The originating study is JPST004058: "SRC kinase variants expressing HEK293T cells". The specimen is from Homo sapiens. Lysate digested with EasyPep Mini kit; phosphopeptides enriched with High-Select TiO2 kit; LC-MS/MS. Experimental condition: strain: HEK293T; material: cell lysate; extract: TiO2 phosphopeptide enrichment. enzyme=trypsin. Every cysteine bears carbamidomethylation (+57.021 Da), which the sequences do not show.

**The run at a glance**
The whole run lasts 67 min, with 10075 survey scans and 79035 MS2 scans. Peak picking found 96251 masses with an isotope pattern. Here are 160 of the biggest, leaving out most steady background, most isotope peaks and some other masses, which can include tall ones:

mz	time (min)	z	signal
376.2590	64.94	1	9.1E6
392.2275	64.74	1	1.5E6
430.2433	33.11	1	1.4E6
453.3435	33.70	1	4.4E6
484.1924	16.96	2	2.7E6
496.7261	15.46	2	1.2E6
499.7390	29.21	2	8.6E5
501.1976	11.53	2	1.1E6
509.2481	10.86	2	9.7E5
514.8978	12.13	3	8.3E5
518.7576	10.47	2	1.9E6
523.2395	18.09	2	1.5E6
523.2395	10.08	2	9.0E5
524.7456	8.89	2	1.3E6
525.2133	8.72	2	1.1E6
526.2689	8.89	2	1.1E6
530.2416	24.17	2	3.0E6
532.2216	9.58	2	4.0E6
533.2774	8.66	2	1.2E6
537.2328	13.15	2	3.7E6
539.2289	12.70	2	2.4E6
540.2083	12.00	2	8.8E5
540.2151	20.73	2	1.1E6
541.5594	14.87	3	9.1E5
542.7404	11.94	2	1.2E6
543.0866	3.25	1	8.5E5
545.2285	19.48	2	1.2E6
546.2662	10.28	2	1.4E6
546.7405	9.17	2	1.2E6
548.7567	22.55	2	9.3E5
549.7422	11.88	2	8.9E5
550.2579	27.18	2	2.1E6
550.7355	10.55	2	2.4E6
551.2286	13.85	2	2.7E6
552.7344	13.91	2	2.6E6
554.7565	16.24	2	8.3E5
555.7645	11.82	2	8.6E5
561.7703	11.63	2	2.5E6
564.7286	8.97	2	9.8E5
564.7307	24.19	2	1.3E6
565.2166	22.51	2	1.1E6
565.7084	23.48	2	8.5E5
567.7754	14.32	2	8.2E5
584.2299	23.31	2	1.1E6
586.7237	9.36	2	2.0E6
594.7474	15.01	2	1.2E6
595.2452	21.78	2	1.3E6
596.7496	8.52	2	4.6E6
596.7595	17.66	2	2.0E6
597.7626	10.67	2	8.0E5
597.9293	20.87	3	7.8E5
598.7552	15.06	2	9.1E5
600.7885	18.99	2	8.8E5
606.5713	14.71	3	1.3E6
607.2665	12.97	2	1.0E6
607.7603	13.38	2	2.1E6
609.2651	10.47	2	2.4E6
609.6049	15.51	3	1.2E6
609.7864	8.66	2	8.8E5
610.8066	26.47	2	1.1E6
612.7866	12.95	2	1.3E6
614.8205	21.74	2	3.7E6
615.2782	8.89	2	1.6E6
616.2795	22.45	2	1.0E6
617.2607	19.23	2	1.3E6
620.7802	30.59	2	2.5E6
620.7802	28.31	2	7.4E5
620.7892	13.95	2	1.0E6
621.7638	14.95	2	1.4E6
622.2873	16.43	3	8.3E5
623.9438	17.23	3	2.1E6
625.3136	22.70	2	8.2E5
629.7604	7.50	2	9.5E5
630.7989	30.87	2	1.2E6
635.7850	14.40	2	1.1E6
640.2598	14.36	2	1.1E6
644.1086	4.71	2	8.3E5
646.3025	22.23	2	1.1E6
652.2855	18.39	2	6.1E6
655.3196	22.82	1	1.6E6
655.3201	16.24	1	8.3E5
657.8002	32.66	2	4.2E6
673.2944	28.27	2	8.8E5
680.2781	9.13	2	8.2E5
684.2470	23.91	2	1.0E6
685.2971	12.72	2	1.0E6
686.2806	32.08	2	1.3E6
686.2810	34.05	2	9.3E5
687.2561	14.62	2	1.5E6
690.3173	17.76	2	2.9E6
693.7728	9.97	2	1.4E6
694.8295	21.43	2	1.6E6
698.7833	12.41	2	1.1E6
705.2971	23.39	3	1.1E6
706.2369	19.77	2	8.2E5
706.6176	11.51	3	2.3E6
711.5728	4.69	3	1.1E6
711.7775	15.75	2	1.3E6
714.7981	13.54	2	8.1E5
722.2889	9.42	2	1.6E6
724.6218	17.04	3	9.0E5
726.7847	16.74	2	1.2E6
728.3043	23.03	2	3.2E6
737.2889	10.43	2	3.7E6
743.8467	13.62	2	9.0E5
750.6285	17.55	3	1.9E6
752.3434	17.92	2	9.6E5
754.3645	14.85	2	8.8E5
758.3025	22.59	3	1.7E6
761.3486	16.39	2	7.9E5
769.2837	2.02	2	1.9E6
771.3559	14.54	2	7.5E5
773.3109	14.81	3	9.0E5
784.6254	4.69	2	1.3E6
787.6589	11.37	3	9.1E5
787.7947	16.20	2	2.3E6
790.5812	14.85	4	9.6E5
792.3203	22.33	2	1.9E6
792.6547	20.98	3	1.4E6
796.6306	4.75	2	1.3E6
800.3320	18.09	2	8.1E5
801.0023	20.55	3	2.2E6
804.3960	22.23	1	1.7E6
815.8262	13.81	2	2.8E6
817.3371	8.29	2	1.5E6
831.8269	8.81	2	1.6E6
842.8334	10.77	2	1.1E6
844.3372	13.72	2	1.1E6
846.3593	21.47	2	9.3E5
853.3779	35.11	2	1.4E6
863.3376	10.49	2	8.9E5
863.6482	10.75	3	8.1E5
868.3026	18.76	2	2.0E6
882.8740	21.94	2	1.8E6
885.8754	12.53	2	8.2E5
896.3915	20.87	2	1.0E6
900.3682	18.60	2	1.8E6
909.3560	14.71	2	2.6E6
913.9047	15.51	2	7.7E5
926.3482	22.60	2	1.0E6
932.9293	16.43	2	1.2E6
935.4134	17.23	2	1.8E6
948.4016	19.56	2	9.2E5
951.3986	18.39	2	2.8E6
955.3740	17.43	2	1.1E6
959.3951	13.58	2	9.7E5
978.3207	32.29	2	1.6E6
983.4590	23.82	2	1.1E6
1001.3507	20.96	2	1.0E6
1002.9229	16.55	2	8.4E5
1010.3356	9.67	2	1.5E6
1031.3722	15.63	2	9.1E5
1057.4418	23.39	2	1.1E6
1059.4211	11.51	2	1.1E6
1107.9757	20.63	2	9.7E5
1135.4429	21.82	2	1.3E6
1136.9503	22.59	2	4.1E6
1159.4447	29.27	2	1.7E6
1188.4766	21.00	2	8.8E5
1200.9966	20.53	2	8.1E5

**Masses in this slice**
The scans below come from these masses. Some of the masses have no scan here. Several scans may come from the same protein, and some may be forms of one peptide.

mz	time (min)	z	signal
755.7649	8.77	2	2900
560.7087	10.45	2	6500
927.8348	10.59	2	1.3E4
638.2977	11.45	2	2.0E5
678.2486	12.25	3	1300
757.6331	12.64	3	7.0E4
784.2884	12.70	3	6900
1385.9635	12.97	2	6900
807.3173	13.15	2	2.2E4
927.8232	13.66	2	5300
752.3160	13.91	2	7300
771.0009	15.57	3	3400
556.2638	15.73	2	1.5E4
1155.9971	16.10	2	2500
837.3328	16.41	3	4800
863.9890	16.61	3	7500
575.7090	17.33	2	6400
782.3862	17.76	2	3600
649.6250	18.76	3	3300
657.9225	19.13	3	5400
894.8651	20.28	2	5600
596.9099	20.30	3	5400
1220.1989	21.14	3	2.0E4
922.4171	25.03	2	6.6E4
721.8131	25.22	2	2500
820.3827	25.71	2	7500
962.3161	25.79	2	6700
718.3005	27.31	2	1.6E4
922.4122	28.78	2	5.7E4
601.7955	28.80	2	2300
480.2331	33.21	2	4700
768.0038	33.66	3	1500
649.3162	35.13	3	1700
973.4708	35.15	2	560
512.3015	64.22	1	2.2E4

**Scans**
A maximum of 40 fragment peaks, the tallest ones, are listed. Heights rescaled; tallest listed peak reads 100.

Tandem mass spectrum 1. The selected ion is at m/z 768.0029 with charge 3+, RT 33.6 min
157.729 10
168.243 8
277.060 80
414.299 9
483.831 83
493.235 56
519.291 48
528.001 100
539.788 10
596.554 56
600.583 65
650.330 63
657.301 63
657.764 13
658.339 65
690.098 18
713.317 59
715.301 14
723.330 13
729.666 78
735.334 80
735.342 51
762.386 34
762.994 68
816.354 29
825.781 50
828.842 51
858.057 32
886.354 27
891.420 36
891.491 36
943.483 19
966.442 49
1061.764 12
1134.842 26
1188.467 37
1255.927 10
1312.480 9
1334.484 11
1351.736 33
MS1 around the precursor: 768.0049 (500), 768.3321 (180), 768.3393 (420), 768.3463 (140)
Candidates:
1. QDKPMDTSVLS(+79.97)EEGGEPFQK (75%)
2. QDKPMDTS(+79.97)VLSEEGGEPFQK (15%)
Protein: TP53-binding protein 1 (TP53BP1, Q12888)
Matched peaks for the first candidate: y4 (519.291); b12-H3PO4^2 (657.301); b6 (715.301); precursor-H3PO4^3 (735.342); b7 (816.354); b8-NH3 (886.354); y8 (891.420)

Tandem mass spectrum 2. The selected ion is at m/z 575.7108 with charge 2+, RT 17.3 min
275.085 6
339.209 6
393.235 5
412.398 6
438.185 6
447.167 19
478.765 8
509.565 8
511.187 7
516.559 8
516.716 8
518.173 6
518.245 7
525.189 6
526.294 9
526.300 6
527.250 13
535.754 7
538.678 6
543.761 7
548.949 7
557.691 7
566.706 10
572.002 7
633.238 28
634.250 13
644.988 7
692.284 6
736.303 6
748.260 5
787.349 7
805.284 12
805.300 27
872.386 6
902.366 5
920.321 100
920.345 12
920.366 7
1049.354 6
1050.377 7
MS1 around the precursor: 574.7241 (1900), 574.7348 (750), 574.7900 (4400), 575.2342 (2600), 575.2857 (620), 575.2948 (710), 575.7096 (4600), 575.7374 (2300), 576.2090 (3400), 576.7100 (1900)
Candidates:
1. TEDGDWY(+79.97)GK (99%)
Protein: Schlafen family member 11 (SLFN11, Q7Z7L1) (or a close relative)
Matched peaks: y3 (447.167); b5 (518.173); y8^2 (525.189); precursor-H2O^2 (566.706); y4 (633.238); y5 (748.260); y6 (805.284); y7 (920.321); y8 (1049.354)

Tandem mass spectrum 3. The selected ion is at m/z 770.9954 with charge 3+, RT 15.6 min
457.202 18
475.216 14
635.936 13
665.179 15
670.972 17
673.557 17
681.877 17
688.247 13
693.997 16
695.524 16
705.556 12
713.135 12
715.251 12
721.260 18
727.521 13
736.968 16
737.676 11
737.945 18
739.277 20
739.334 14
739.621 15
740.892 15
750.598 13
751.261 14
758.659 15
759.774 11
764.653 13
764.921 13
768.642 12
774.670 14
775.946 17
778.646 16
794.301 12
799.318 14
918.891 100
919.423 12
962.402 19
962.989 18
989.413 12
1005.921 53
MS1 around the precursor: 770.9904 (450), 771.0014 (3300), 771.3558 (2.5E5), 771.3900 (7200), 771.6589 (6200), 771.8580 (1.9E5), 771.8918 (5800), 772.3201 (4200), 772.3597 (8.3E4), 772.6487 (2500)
Candidates: unknown

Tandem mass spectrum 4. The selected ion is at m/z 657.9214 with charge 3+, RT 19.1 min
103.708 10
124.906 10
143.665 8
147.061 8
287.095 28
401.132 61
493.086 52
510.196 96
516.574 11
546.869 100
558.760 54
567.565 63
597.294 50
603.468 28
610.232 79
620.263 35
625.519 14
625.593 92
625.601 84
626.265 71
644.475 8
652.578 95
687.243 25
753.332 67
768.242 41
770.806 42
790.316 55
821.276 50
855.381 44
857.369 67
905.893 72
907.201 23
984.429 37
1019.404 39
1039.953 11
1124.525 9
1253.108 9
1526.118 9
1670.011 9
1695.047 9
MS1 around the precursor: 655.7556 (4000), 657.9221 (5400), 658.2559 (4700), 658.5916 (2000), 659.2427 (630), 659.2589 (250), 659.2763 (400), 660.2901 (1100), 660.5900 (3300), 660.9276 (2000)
Candidates:
1. YGLQDS(+79.97)DEEEEEHPSK (50%)
2. Y(+79.97)GLQDSDEEEEEHPSK (35%)
Protein: Nuclear pore complex protein Nup98-Nup96 (NUP98, P52948)
Matched peaks for the first candidate: y5 (597.294); y13-H3PO4^2 (770.806); b13^2 (821.276); y7 (855.381); y8 (984.429); b9-H3PO4 (1019.404)

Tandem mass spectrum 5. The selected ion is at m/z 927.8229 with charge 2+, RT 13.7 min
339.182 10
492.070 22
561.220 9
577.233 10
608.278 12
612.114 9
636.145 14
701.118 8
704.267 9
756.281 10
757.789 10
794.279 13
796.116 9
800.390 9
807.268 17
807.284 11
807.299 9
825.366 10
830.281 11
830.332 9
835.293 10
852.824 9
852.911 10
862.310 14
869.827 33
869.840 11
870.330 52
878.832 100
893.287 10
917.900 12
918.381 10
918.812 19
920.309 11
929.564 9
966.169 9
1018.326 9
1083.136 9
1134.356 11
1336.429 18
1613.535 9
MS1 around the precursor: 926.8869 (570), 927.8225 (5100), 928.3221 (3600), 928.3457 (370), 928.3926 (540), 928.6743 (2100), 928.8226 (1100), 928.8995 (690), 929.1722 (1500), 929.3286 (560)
Candidates:
1. NQGGYGGSSSSS(+79.97)SYGS(+79.97)GR (20%)
2. NQGGYGGSSSSS(+79.97)S(+79.97)YGSGR (15%)
3. NQGGYGGSSSS(+79.97)SSYGS(+79.97)GR (10%)
4. NQGGYGGSSSS(+79.97)SS(+79.97)YGSGR (10%)
Protein: Heterogeneous nuclear ribonucleoprotein A1 (HNRNPA1, P09651) (or a close relative), if the peptide is right
Matched peaks for the first candidate: b6 (577.233); y6-H3PO4 (608.278); b8-NH3 (704.267); y16-H3PO4^2 (757.789); y8-H3PO4 (862.310); precursor-H3PO4^2 (878.832); precursor-H2O^2 (918.812); y10 (1134.356)

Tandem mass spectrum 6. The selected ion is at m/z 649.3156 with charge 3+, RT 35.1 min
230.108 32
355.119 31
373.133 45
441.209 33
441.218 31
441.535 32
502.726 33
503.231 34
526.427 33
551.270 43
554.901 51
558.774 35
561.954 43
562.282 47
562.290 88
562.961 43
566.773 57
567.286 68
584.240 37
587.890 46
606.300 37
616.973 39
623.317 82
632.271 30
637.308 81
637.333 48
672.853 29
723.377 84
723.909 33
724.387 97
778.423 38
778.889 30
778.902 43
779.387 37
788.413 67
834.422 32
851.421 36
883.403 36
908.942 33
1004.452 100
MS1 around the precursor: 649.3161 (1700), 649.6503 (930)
Candidates:
1. EDQQTVLKPQFY(+79.97)EIK (99%)
Protein: Nucleolar protein 10 (NOL10, Q9BSC4)
Matched peaks: b3-H2O (355.119); b3 (373.133); y7^2 (502.726); y7^2 iso1 (503.231); y8^2 (566.773); b5-H2O (584.240); y14^3 (606.300); y9^2 (623.317); y4 (632.271); y10^2 (672.853); y11^2 (723.377); y12-NH3^2 (778.889); y12-NH3^2 iso1 (779.387); y13^2 (851.421); y14^2 (908.942); y7 (1004.452)

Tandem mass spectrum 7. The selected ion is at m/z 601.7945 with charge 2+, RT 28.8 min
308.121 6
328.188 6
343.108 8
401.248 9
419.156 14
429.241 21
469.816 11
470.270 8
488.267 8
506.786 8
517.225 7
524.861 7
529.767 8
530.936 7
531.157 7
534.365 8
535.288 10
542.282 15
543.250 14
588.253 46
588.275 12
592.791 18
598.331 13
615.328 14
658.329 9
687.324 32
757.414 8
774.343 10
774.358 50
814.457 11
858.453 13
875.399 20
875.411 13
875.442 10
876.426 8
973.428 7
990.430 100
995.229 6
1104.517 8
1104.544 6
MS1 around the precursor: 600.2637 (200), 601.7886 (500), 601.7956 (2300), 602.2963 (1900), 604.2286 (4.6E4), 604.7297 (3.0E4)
Candidates:
1. VLDTSVAY(+79.97)VR (99%)
Protein: Kinesin-like protein KIF1A (KIF1A, Q12756)
Matched peaks: b3 (328.188); internal Y(+79.97)V (343.108); b4 (429.241); y3 (517.225); y9-H2O^2 (543.250); y4 (588.253); precursor-H2O^2 (592.791); b6 (615.328); y5 (687.324); y6 (774.358); y7 (875.399); y8 (990.430)

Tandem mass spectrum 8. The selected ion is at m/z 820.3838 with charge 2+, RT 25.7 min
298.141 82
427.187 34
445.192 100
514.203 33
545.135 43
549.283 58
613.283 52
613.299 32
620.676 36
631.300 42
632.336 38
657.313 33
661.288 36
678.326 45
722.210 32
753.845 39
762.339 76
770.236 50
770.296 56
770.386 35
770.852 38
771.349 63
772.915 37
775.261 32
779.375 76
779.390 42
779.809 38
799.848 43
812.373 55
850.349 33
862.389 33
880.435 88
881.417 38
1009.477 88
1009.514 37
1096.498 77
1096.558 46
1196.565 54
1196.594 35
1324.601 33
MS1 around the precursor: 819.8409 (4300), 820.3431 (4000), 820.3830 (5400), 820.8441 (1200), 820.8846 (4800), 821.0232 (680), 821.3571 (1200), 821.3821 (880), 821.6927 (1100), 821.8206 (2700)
Candidates:
1. DLSEVSETTESTDVK (99%)
Protein: N-alpha-acetyltransferase 10 (NAA10, P41227)
Matched peaks: b3-H2O (298.141); b4-H2O (427.187); b4 (445.192); y5 (549.283); b6-H2O (613.283); b6 (631.300); y6 (678.326); y7-NH3 (762.339); y7 (779.375); y8 (880.435); y9 (1009.477); y10 (1096.498); y12 (1324.601)

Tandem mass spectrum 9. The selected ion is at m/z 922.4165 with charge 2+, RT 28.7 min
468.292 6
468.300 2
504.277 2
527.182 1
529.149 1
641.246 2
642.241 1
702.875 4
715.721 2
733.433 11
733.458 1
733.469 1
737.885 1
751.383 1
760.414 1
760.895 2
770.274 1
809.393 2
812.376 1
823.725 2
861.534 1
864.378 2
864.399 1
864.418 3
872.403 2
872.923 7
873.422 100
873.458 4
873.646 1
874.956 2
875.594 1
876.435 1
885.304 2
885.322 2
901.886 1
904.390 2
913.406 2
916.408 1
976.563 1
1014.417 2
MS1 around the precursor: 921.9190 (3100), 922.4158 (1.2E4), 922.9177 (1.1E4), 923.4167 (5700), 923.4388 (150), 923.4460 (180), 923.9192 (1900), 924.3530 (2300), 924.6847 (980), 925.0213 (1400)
Candidates: no confident match

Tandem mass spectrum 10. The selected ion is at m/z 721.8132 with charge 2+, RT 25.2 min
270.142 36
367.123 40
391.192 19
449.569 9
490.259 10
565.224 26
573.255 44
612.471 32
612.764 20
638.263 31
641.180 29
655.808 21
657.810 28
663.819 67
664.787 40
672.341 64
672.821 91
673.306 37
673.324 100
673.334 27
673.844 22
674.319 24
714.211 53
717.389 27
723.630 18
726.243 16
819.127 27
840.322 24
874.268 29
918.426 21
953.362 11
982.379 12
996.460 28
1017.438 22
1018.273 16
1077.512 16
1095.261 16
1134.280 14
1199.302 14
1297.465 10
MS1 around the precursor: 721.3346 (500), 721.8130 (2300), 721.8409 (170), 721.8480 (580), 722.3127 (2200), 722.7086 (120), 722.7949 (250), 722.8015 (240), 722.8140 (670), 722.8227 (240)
Candidates:
1. S(+79.97)SIDNENLVSER (45%)
2. SS(+79.97)IDNENLVSER (45%)
Protein: A-kinase anchor protein 9 (AKAP9, Q99996)
Matched peaks for the first candidate: b3-H3PO4 (270.142); y3 (391.192); y4 (490.259); precursor-H3PO4^2 (672.821); precursor-H3PO4^2 iso1 (673.324); y6 (717.389); b6 (726.243); b8 (953.362)

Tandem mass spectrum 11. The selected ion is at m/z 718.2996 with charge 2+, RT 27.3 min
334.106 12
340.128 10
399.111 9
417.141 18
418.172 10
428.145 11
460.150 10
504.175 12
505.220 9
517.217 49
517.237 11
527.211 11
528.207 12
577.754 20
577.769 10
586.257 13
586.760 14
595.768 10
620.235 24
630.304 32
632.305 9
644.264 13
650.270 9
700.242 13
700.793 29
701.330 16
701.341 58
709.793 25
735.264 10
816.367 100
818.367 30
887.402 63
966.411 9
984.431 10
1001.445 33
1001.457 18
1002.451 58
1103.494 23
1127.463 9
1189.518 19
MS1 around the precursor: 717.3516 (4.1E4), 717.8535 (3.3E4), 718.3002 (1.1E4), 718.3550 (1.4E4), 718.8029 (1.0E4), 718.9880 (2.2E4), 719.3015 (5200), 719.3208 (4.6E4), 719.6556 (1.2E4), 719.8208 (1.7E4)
Candidates:
1. MDSTNADALY(+79.97)VR (99%)
Protein: DnaJ homolog subfamily C member 7 (DNAJC7, Q99615)
Matched peaks: b3 (334.106); b4-H2O (417.141); y3 (517.217); y10-H2O^2 (586.257); y10-NH3^2 (586.760); b6 (620.235); y4 (630.304); y11-NH3^2 (644.264); y5 (701.341); precursor-NH3^2 (709.793); b7 (735.264); y6 (816.367); y7 (887.402); y8-NH3 (984.431); y8 (1001.445); y10 (1189.518)

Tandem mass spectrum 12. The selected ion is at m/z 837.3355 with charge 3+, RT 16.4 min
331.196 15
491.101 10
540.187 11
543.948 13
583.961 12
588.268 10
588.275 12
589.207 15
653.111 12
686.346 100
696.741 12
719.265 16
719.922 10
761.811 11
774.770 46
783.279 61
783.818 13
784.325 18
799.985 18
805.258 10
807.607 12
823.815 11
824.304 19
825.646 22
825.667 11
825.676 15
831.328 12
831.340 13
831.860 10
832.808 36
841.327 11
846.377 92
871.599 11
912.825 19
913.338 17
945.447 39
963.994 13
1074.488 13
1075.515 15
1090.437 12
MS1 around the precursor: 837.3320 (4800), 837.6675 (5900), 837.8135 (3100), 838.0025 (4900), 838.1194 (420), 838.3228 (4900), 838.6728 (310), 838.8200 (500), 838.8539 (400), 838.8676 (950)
Candidates:
1. HT(+79.97)PNTSDNEGSDTEVCGPNSPSK (40%)
2. HTPNTS(+79.97)DNEGSDTEVCGPNSPSK (25%)
3. HTPNT(+79.97)SDNEGSDTEVCGPNSPSK (10%)
4. HTPNTSDNEGS(+79.97)DTEVCGPNSPSK (10%)
Protein: PDZ domain-containing protein 8 (PDZD8, Q8NEN9)
Matched peaks for the first candidate: y3 (331.196); y11^2 (588.275); y7 (686.346); b14-NH3^2 (774.770); b14^2 (783.279); b15-H3PO4^2 (783.818); b15-H3PO4^2 iso1 (784.325); b15-NH3^2 (824.304); precursor-H2O^3 (831.328); b15^2 (832.808); y8 (846.377); b16^2 (912.825); y9 (945.447); y10 (1074.488)

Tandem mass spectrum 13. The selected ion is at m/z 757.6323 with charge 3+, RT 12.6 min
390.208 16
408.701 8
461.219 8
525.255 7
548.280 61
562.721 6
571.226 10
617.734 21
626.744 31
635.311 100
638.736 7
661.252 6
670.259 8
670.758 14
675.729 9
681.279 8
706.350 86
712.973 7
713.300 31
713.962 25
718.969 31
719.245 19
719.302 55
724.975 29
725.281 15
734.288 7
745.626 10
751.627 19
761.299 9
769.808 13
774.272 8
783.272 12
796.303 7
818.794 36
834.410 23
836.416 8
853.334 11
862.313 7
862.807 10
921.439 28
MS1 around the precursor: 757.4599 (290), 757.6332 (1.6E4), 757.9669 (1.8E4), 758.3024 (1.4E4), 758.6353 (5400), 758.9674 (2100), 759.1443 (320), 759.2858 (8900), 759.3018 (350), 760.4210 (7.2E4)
Candidates:
1. HLDGEEDGS(+79.97)SDQSQASGTTGGR (50%)
2. HLDGEEDGSS(+79.97)DQSQASGTTGGR (40%)
Protein: Melanoma-associated antigen D2 (MAGED2, Q9UNF1)
Matched peaks for the first candidate: y4 (390.208); y9-H2O^2 (408.701); y10^2 (461.219); y11^2 (525.255); y6 (548.280); b12-H3PO4^2 (626.744); y7 (635.311); b13-H3PO4^2 (670.259); b12^2 (675.729); b6 (681.279); y8 (706.350); b13^2 (719.245); precursor-H3PO4^3 (724.975); b14-H3PO4^2 (734.288); precursor-H2O^3 (751.627); b15-H3PO4^2 (769.808); b14-H2O^2 (774.272); b14^2 (783.272); b7 (796.303); b15^2 (818.794); y9 (834.410); b8 (853.334); b16^2 (862.313); b16^2 iso1 (862.807); y10 (921.439)

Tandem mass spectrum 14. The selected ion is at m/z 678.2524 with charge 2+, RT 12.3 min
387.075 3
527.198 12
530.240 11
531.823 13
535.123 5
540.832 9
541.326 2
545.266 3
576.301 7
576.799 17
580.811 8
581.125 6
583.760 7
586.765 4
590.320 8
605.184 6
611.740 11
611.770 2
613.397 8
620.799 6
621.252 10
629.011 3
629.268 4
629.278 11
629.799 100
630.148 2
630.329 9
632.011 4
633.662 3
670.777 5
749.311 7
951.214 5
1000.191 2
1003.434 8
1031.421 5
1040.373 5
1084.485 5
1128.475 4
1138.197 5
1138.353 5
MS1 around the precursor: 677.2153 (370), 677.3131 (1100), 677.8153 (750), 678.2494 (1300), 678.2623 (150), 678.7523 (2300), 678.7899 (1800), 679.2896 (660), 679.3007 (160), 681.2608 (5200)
Candidates:
1. GCS(+79.97)EDHSGLDAK (40%)
2. GCSEDHS(+79.97)GLDAK (20%)
Protein: Protein PRRC2B (PRRC2B, Q5JSZ5), if the peptide is right
Matched peaks for the first candidate: y6 (590.320); precursor-H3PO4^2 (629.268); b10-H3PO4 (1040.373); b10 (1138.353)

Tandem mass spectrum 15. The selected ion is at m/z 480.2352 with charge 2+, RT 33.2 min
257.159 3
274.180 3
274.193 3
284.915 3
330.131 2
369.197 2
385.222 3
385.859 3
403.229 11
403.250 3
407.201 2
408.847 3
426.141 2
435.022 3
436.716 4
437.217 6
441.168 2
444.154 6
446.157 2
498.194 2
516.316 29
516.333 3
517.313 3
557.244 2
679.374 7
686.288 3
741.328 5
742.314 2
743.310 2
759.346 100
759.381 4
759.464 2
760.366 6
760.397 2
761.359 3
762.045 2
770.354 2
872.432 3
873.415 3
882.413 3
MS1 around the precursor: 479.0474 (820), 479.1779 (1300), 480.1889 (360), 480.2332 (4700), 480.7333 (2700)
Candidates:
1. SLY(+79.97)IEVR (99%)
Protein: DNA replication complex GINS protein PSF1 (GINS1, Q14691)
Matched peaks: y2-NH3 (257.159); y3-H2O (385.222); y3 (403.229); b3-H2O (426.141); y6^2 (436.716); b3 (444.154); y4 (516.316); b4 (557.244); b5 (686.288); y5-H2O (741.328); y5-NH3 (742.314); y5 (759.346); y6 (872.432)

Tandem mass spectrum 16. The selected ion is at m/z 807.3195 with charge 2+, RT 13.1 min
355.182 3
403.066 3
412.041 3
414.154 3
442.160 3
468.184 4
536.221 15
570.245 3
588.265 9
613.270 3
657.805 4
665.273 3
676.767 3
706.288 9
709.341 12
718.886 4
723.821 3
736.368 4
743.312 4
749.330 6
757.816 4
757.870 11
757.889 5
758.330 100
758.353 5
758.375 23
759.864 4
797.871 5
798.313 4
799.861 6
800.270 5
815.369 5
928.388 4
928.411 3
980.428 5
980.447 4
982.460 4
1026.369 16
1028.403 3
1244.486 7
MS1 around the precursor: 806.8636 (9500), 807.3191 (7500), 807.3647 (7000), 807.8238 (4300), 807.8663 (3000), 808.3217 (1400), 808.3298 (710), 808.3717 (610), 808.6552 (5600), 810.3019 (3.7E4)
Candidates:
1. SDGEAKPEPS(+79.97)PS(+79.97)PR (90%)
Protein: DNA (cytosine-5)-methyltransferase 1 (DNMT1, P26358)
Matched peaks: b5-H2O (442.160); y4 (536.221); b6-H2O (570.245); b6 (588.265); y12^2 (706.288); precursor-H3PO4^2 (758.330); precursor-H2O^2 (798.313); y6 (800.270); y8-H3PO4 (928.388); b10-H3PO4 (980.428); y8 (1026.369); b12-H3PO4 (1244.486)

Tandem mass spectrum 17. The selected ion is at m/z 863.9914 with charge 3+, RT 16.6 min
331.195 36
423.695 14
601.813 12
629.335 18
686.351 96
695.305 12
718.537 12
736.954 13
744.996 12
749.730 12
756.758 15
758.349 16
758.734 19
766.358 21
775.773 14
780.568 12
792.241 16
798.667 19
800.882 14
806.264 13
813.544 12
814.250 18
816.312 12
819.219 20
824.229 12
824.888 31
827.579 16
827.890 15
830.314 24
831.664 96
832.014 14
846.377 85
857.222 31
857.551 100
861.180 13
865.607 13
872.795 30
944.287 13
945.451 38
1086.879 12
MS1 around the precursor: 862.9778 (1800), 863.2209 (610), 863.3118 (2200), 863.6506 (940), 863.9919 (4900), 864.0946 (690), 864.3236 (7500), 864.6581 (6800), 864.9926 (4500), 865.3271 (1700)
Candidates:
1. HT(+79.97)PNTSDNEGS(+79.97)DTEVCGPNSPSK (20%)
2. HT(+79.97)PNTS(+79.97)DNEGSDTEVCGPNSPSK (20%)
3. HTPNTS(+79.97)DNEGS(+79.97)DTEVCGPNSPSK (15%)
4. HT(+79.97)PNT(+79.97)SDNEGSDTEVCGPNSPSK (10%)
Protein: PDZ domain-containing protein 8 (PDZD8, Q8NEN9), if the peptide is right
Matched peaks for the first candidate: y3 (331.195); y8^2 (423.695); y6 (629.335); y7 (686.351); b13-H2O^2 (749.730); b13^2 (758.734); b14-H2O^2 (814.250); y8 (846.377); b15^2 (872.795); b16-NH3^2 (944.287); y9 (945.451); b19^2 (1086.879)

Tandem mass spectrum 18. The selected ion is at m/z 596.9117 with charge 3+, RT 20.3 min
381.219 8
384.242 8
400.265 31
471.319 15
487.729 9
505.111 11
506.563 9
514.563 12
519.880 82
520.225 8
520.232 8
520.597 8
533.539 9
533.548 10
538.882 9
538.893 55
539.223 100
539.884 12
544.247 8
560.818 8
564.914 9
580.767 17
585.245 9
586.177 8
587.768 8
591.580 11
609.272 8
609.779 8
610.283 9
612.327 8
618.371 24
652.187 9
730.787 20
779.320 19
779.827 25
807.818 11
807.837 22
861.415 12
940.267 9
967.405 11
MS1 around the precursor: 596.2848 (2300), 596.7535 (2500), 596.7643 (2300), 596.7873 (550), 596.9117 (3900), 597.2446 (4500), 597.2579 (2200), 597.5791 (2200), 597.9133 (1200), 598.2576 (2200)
Candidates:
1. SSGPY(+79.97)GGGGQY(+79.97)FAKPR (99%)
Protein: Heterogeneous nuclear ribonucleoprotein A1 (HNRNPA1, P09651)
Matched peaks: y3 (400.265); y13^3 (519.880); y14^3 (538.893); y14^3 iso1 (539.223); y10^2 (580.767); y11^2 (609.272); y11^2 iso1 (609.779); y11^2 iso2 (610.283); y5 (618.371); y12^2 (730.787); y13^2 (779.320); y13^2 iso1 (779.827); b15^2 (807.818); y14^2 (807.837); y6 (861.415)

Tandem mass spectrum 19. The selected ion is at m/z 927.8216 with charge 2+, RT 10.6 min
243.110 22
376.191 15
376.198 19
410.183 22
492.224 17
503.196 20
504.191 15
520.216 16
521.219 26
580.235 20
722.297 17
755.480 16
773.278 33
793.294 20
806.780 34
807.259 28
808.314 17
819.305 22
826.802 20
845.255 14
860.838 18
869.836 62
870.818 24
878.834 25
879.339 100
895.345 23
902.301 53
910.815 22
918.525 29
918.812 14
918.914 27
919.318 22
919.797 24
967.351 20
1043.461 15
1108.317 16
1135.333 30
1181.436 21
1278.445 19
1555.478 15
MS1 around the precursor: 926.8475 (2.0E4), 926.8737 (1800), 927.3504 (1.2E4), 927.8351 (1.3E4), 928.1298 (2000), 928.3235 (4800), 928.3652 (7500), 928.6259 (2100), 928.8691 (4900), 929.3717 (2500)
Candidates:
1. NQGGYGGSS(+79.97)SSSSY(+79.97)GSGR (40%)
2. NQGGYGGS(+79.97)SSSSSY(+79.97)GSGR (25%)
3. NQGGY(+79.97)GGSSSSSSY(+79.97)GSGR (10%)
Protein: Heterogeneous nuclear ribonucleoprotein A1 (HNRNPA1, P09651) (or a close relative), if the peptide is right
Matched peaks for the first candidate: b2 (243.110); y4 (376.191); a5 (492.224); b5-NH3 (503.196); b5 (520.216); y7 (793.294); y16^2 (806.780); precursor-H3PO4^2 (878.834); precursor-H2O^2 (918.812); precursor-NH3^2 (919.318); y9 (967.351)

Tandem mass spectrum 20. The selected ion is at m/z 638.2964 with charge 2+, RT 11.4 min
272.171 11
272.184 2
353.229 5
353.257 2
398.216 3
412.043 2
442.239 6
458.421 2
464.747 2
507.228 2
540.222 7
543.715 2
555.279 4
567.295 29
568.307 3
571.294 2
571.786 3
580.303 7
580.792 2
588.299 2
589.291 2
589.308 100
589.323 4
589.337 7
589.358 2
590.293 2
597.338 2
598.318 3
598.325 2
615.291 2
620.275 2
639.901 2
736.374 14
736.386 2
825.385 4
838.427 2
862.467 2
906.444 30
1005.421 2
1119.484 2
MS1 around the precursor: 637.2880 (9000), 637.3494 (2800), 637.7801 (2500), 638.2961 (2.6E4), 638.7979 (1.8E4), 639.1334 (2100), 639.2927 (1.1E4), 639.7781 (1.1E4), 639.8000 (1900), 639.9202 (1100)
Candidates:
1. PVRPGGGDTS(+79.97)PR (55%)
Protein: Protein PRRC2B (PRRC2B, Q5JSZ5), if the peptide is right
Matched peaks: y2 (272.171); b3 (353.229); y4-H3PO4 (442.239); y4 (540.222); precursor-H3PO4^2 (589.308); b8 (736.374); y9-H3PO4 (825.385); b10-H3PO4 (906.444)

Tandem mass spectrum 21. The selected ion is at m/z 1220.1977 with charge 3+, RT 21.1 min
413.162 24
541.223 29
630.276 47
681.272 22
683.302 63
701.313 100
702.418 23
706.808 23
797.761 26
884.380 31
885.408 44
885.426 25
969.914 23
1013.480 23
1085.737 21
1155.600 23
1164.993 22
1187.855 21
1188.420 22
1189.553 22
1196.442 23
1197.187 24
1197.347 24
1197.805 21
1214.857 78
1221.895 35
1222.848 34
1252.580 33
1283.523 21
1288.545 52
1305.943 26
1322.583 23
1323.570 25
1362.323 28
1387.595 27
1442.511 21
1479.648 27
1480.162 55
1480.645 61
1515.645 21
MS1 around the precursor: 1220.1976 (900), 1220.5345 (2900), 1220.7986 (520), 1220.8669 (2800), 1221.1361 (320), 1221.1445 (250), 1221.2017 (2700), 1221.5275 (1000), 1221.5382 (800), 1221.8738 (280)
Candidates:
1. AQETEAAPSQAPADEPEPESAAAQS(+79.97)QENQDTRPK (25%)
2. AQETEAAPSQAPADEPEPESAAAQSQENQDT(+79.97)RPK (25%)
3. AQETEAAPSQAPADEPEPES(+79.97)AAAQSQENQDTRPK (5%)
Protein: Melanoma-associated antigen D2 (MAGED2, Q9UNF1), if the peptide is right
Matched peaks for the first candidate: b4-NH3 (413.162); b5-H2O (541.223); b6 (630.276); b7-H2O (683.302); b7 (701.313); b9 (885.408); b13 (1252.580); y24^2 (1323.570); y25^2 (1387.595); y27^2 (1479.648)

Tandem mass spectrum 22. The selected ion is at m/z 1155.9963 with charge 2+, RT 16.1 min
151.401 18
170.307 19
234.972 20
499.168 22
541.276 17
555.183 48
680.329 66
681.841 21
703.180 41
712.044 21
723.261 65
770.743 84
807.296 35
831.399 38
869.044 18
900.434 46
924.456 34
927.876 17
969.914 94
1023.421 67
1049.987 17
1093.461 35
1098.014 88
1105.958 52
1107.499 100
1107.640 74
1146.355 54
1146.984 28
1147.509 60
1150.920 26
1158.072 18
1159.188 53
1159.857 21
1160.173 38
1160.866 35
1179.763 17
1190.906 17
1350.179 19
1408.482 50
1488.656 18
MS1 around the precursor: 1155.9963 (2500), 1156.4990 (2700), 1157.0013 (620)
Candidates:
1. S(+79.97)NVSSPATPTASSSSSTT(+79.97)PTRK (10%)
2. S(+79.97)NVSSPATPTASSSSS(+79.97)TTPTRK (5%)
3. S(+79.97)NVSSPATPTASSSSSTTPT(+79.97)RK (5%)
4. S(+79.97)NVSSPATPTASSSS(+79.97)STTPTRK (5%)
Protein: TP53-binding protein 1 (TP53BP1, Q12888), if the peptide is right
Matched peaks for the first candidate: b5 (555.183); b7 (723.261); b8-NH3 (807.296); b10-H3PO4 (924.456); b11 (1093.461); precursor-H2O^2 (1146.984)

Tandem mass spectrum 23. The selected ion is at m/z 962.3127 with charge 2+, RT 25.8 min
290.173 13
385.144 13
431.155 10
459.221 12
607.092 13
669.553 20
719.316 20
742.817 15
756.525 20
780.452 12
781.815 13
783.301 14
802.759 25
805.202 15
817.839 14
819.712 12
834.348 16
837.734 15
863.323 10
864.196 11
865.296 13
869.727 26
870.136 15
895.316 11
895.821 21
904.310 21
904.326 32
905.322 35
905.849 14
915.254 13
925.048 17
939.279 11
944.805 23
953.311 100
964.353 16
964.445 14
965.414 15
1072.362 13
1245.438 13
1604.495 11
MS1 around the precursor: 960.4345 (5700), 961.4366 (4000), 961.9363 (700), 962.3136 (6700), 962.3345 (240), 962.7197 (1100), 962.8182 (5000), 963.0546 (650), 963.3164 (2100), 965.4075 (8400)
Candidates: unassigned

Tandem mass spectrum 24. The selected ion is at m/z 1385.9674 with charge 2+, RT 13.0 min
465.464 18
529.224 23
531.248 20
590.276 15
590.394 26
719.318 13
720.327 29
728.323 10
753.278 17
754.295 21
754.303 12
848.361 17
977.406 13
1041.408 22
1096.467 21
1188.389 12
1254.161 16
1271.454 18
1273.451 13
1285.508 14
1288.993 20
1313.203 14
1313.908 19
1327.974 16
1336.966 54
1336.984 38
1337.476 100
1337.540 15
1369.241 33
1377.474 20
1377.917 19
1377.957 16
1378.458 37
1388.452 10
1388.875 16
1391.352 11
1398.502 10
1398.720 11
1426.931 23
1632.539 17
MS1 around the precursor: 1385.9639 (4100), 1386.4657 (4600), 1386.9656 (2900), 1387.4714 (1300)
Candidates:
1. AQEAEAQS(+79.97)EDDDEDT(+79.97)EEEQGEEK (90%)
Protein: Nucleolar MIF4G domain-containing protein 1 (NOM1, Q5C9Z4)
Matched peaks: b5 (529.224); y5 (590.276); y6 (719.318); b7 (728.323); y7 (848.361); y8 (977.406); b10-H3PO4 (1041.408); b12-H3PO4 (1271.454); y10 (1273.451); precursor-H3PO4^2 (1336.984); precursor-H3PO4^2 iso1 (1337.476); y13 (1632.539)

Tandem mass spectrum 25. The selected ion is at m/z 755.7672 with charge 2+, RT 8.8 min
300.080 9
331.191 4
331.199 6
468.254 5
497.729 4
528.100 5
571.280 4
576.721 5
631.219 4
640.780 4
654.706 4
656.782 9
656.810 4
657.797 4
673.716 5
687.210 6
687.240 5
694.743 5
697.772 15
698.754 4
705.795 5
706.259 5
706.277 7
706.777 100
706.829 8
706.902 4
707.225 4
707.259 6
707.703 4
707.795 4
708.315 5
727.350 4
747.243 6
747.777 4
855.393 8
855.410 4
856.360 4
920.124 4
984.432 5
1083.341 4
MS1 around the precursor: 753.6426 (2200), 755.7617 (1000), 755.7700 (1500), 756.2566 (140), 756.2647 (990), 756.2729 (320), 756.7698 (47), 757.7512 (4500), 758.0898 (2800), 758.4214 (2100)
Candidates:
1. DS(+79.97)DEEEEEHPSK (99%)
Protein: Nuclear pore complex protein Nup98-Nup96 (NUP98, P52948)
Matched peaks: b3-H3PO4 (300.080); y3 (331.199); y4 (468.254); b11-H2O^2 (673.716); b6-H3PO4 (687.210); precursor-H3PO4^2 (706.777); precursor-NH3^2 (747.243); y7 (855.393); y8 (984.432)

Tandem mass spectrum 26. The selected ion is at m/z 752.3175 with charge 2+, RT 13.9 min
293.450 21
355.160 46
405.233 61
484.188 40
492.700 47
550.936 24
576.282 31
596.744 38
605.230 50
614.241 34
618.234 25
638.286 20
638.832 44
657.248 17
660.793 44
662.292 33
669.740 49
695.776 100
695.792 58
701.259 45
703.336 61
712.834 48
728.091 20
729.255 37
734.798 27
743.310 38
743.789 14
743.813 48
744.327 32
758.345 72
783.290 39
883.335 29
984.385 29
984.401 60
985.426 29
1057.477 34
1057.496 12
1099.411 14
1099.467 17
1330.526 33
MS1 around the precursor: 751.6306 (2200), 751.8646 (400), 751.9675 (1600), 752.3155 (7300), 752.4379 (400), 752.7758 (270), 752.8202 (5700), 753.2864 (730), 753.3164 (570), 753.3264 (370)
Candidates:
1. LYQDTHQEY(+79.97)AR (99%)
Protein: Little elongation complex subunit 1 (ICE1, Q9Y2F5)
Matched peaks: y7-NH3^2 (484.188); y7^2 (492.700); y9-H2O^2 (605.230); y9^2 (614.241); y4 (618.234); y10^2 (695.776); precursor-H3PO4^2 (703.336); y5-NH3 (729.255); precursor-H2O^2 (743.310); precursor-NH3^2 (743.813); b6 (758.345); y6 (883.335); y7 (984.401); y8 (1099.411)

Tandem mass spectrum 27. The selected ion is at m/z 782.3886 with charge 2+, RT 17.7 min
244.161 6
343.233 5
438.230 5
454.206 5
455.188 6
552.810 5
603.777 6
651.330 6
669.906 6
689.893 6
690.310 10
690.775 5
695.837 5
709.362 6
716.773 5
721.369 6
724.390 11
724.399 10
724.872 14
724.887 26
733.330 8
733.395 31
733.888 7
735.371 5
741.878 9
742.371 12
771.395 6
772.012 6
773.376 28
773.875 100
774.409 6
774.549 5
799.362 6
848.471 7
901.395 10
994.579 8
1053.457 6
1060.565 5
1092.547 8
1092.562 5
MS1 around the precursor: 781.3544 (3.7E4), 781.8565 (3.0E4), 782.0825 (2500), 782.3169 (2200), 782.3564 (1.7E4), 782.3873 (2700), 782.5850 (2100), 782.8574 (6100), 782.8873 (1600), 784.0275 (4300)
Candidates:
1. QSQQPM(+15.99)KPIS(+79.97)PVK (90%)
Protein: TP53-binding protein 1 (TP53BP1, Q12888)
Matched peaks: y3 (343.233); b4-H2O (454.206); b4-NH3 (455.188); y12-H2O^2 (709.362); precursor-H3PO4^2 (733.395); precursor-H2O^2 (773.376); precursor-NH3^2 (773.875); y7 (848.471); y9-H3PO4 (994.579); y9 (1092.547)

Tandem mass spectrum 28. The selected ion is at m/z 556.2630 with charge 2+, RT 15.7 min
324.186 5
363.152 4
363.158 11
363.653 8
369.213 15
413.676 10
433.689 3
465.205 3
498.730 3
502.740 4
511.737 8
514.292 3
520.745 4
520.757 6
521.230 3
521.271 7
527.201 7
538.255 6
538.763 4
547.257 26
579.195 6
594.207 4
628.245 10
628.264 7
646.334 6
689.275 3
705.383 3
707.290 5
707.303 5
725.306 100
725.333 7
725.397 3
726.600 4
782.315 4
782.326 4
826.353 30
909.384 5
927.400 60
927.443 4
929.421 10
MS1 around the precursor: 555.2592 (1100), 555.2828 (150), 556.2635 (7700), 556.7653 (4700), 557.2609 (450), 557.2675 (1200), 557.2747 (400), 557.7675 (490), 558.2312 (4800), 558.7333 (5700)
Candidates:
1. ALTTPTHY(+79.97)K (99%)
Protein: Nuclear pore complex protein Nup98-Nup96 (NUP98, P52948)
Matched peaks: y5^2 (363.152); b4-H2O (369.213); y6^2 (413.676); y8-H2O^2 (511.737); y8^2 (520.745); y3 (527.201); precursor-H2O^2 (547.257); internal PTHY(+79.97) (579.195); y4 (628.245); y5-H2O (707.290); y5 (725.306); y6 (826.353); y7-H2O (909.384); y7 (927.400)

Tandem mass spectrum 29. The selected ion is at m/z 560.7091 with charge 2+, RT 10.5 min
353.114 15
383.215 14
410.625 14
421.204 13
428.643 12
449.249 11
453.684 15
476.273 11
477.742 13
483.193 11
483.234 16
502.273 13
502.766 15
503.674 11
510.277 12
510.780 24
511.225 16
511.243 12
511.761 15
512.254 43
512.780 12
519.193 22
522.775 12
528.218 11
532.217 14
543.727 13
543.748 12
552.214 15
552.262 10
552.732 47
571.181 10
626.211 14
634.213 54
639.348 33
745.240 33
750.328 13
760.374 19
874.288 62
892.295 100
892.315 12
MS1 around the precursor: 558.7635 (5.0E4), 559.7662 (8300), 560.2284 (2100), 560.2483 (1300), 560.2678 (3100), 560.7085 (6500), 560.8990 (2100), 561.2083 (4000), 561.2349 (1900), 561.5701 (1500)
Candidates:
1. EVEEDEY(+79.97)K (90%)
Protein: Endoplasmin (HSP90B1, P14625)
Matched peaks: y3 (519.193); y4 (634.213); y5-H2O (745.240); y6-H2O (874.288); y6 (892.295)

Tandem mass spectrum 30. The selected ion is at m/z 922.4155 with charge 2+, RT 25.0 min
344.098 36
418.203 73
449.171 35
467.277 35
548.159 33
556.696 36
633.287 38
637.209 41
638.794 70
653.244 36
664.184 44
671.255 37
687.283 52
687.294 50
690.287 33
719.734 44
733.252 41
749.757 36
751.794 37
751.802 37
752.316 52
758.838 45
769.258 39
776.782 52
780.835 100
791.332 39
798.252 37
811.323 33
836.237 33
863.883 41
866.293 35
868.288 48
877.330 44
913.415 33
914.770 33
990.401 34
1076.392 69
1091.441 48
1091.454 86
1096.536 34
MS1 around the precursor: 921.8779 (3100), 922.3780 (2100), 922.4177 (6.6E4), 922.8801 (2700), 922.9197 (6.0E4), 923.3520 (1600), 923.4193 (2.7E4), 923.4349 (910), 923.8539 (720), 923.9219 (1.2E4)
Candidates:
1. VANPSGNLTET(+79.97)YVQDR (30%)
2. VANPSGNLTETY(+79.97)VQDR (30%)
Protein: Filamin-A (FLNA, P21333), if the peptide is right
Matched peaks for the first candidate: y3 (418.203); y15-H2O^2 (863.883); precursor-H2O^2 (913.415); y7 (990.401); y8 (1091.441)

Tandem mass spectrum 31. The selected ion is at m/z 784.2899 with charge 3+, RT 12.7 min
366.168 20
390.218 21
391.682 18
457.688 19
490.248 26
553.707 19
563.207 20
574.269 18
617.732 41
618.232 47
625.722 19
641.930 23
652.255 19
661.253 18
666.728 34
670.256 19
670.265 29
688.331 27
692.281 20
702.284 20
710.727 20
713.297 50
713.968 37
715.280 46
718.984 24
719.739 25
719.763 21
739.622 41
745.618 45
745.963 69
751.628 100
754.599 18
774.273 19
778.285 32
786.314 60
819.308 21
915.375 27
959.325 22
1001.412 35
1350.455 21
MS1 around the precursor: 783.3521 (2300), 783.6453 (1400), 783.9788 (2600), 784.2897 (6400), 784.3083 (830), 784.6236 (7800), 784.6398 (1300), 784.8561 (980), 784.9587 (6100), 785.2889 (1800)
Candidates:
1. HLDGEEDGS(+79.97)SDQSQAS(+79.97)GTTGGR (20%)
2. HLDGEEDGSS(+79.97)DQSQAS(+79.97)GTTGGR (15%)
3. HLDGEEDGS(+79.97)SDQSQASGT(+79.97)TGGR (10%)
4. HLDGEEDGSS(+79.97)DQSQASGT(+79.97)TGGR (10%)
Protein: Melanoma-associated antigen D2 (MAGED2, Q9UNF1), if the peptide is right
Matched peaks for the first candidate: y9^2 (457.688); b12-H2O^2 (666.728); b13-H3PO4^2 (670.256); y8-H3PO4 (688.331); b13-NH3^2 (710.727); y7 (715.280); precursor-H3PO4^3 (751.628); b14-H2O^2 (774.273); y15^2 (778.285); y8 (786.314); y10 (1001.412); b12 (1350.455)

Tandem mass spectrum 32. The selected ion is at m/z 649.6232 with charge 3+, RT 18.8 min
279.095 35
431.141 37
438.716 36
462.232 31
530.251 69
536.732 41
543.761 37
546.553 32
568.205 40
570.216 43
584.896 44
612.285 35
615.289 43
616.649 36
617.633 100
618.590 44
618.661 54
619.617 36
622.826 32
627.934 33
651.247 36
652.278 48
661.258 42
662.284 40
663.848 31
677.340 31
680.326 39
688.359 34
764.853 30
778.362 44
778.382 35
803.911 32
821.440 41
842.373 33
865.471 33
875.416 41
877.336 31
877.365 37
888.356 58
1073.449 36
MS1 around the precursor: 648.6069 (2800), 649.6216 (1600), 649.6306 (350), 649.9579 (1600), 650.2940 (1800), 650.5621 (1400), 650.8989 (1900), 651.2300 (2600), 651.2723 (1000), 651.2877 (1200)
Candidates:
1. RAS(+79.97)PPDPSPSPSAASASER (65%)
2. RASPPDPS(+79.97)PSPSAASASER (25%)
Protein: Little elongation complex subunit 1 (ICE1, Q9Y2F5)
Matched peaks for the first candidate: y4 (462.232); y11^2 (530.251); b10^2 (536.732); b13-H3PO4^2 (615.289); y8 (778.362); y9 (875.416); b8 (888.356)

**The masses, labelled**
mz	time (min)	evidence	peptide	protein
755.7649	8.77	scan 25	DS(+79.97)DEEEEEHPSK	NUP98
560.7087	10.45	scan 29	EVEEDEY(+79.97)K	HSP90B1
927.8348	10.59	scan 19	NQGGYGGSS(+79.97)SSSSY(+79.97)GSGR (only a guess)	HNRNPA1 (or a close relative), if the peptide is right
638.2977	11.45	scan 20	PVRPGGGDTS(+79.97)PR (uncertain)	PRRC2B, if the peptide is right
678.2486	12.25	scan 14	GCS(+79.97)EDHSGLDAK (only a guess)	PRRC2B, if the peptide is right
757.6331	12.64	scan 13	HLDGEEDGS(+79.97)SDQSQASGTTGGR (site uncertain)	MAGED2
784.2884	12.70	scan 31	HLDGEEDGS(+79.97)SDQSQAS(+79.97)GTTGGR (only a guess)	MAGED2, if the peptide is right
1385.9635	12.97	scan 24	AQEAEAQS(+79.97)EDDDEDT(+79.97)EEEQGEEK	NOM1
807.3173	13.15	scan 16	SDGEAKPEPS(+79.97)PS(+79.97)PR	DNMT1
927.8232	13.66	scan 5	NQGGYGGSSSSS(+79.97)SYGS(+79.97)GR (only a guess)	HNRNPA1 (or a close relative), if the peptide is right
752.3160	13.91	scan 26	LYQDTHQEY(+79.97)AR	ICE1
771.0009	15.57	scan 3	unknown	-
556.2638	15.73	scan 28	ALTTPTHY(+79.97)K	NUP98
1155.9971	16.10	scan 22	S(+79.97)NVSSPATPTASSSSSTT(+79.97)PTRK (only a guess)	TP53BP1, if the peptide is right
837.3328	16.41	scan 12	HT(+79.97)PNTSDNEGSDTEVCGPNSPSK (site uncertain)	PDZD8
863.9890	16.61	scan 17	HT(+79.97)PNTSDNEGS(+79.97)DTEVCGPNSPSK (only a guess)	PDZD8, if the peptide is right
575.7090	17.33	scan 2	TEDGDWY(+79.97)GK	SLFN11 (or a close relative)
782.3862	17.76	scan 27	QSQQPM(+15.99)KPIS(+79.97)PVK	TP53BP1
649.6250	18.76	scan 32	RAS(+79.97)PPDPSPSPSAASASER (site uncertain)	ICE1
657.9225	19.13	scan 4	YGLQDS(+79.97)DEEEEEHPSK (site uncertain)	NUP98
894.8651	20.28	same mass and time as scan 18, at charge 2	SSGPY(+79.97)GGGGQY(+79.97)FAKPR	HNRNPA1
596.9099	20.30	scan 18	SSGPY(+79.97)GGGGQY(+79.97)FAKPR	HNRNPA1
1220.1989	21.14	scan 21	AQETEAAPSQAPADEPEPESAAAQS(+79.97)QENQDTRPK (only a guess)	MAGED2, if the peptide is right
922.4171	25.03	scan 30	VANPSGNLTET(+79.97)YVQDR (only a guess)	FLNA, if the peptide is right
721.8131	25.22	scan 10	S(+79.97)SIDNENLVSER (site uncertain)	AKAP9
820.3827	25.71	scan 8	DLSEVSETTESTDVK	NAA10
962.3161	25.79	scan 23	unknown	-
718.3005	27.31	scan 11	MDSTNADALY(+79.97)VR	DNAJC7
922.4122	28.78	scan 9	unknown	-
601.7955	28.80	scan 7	VLDTSVAY(+79.97)VR	KIF1A
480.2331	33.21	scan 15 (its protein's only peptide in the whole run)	SLY(+79.97)IEVR	GINS1 (rests on one peptide)
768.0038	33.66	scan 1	QDKPMDTSVLS(+79.97)EEGGEPFQK (site uncertain)	TP53BP1
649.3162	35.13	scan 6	EDQQTVLKPQFY(+79.97)EIK	NOL10
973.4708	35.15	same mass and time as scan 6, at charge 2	EDQQTVLKPQFY(+79.97)EIK	NOL10
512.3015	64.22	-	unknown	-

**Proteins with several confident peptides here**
- Scans 1 and 27: 2 peptides of TP53-binding protein 1 (TP53BP1, Q12888). These scans cover residues 388-407 and 1085-1097 of its 1972 residues. Scan 22 may belong here too.
- Scans 4, 25 and 28: 3 peptides of Nuclear pore complex protein Nup98-Nup96 (NUP98, P52948). These scans cover residues 543-551 and 883-898 of its 1817 residues.
- Scans 26 and 32: 2 peptides of Little elongation complex subunit 1 (ICE1, Q9Y2F5). These scans cover residues 108-118 and 1690-1708 of its 2266 residues.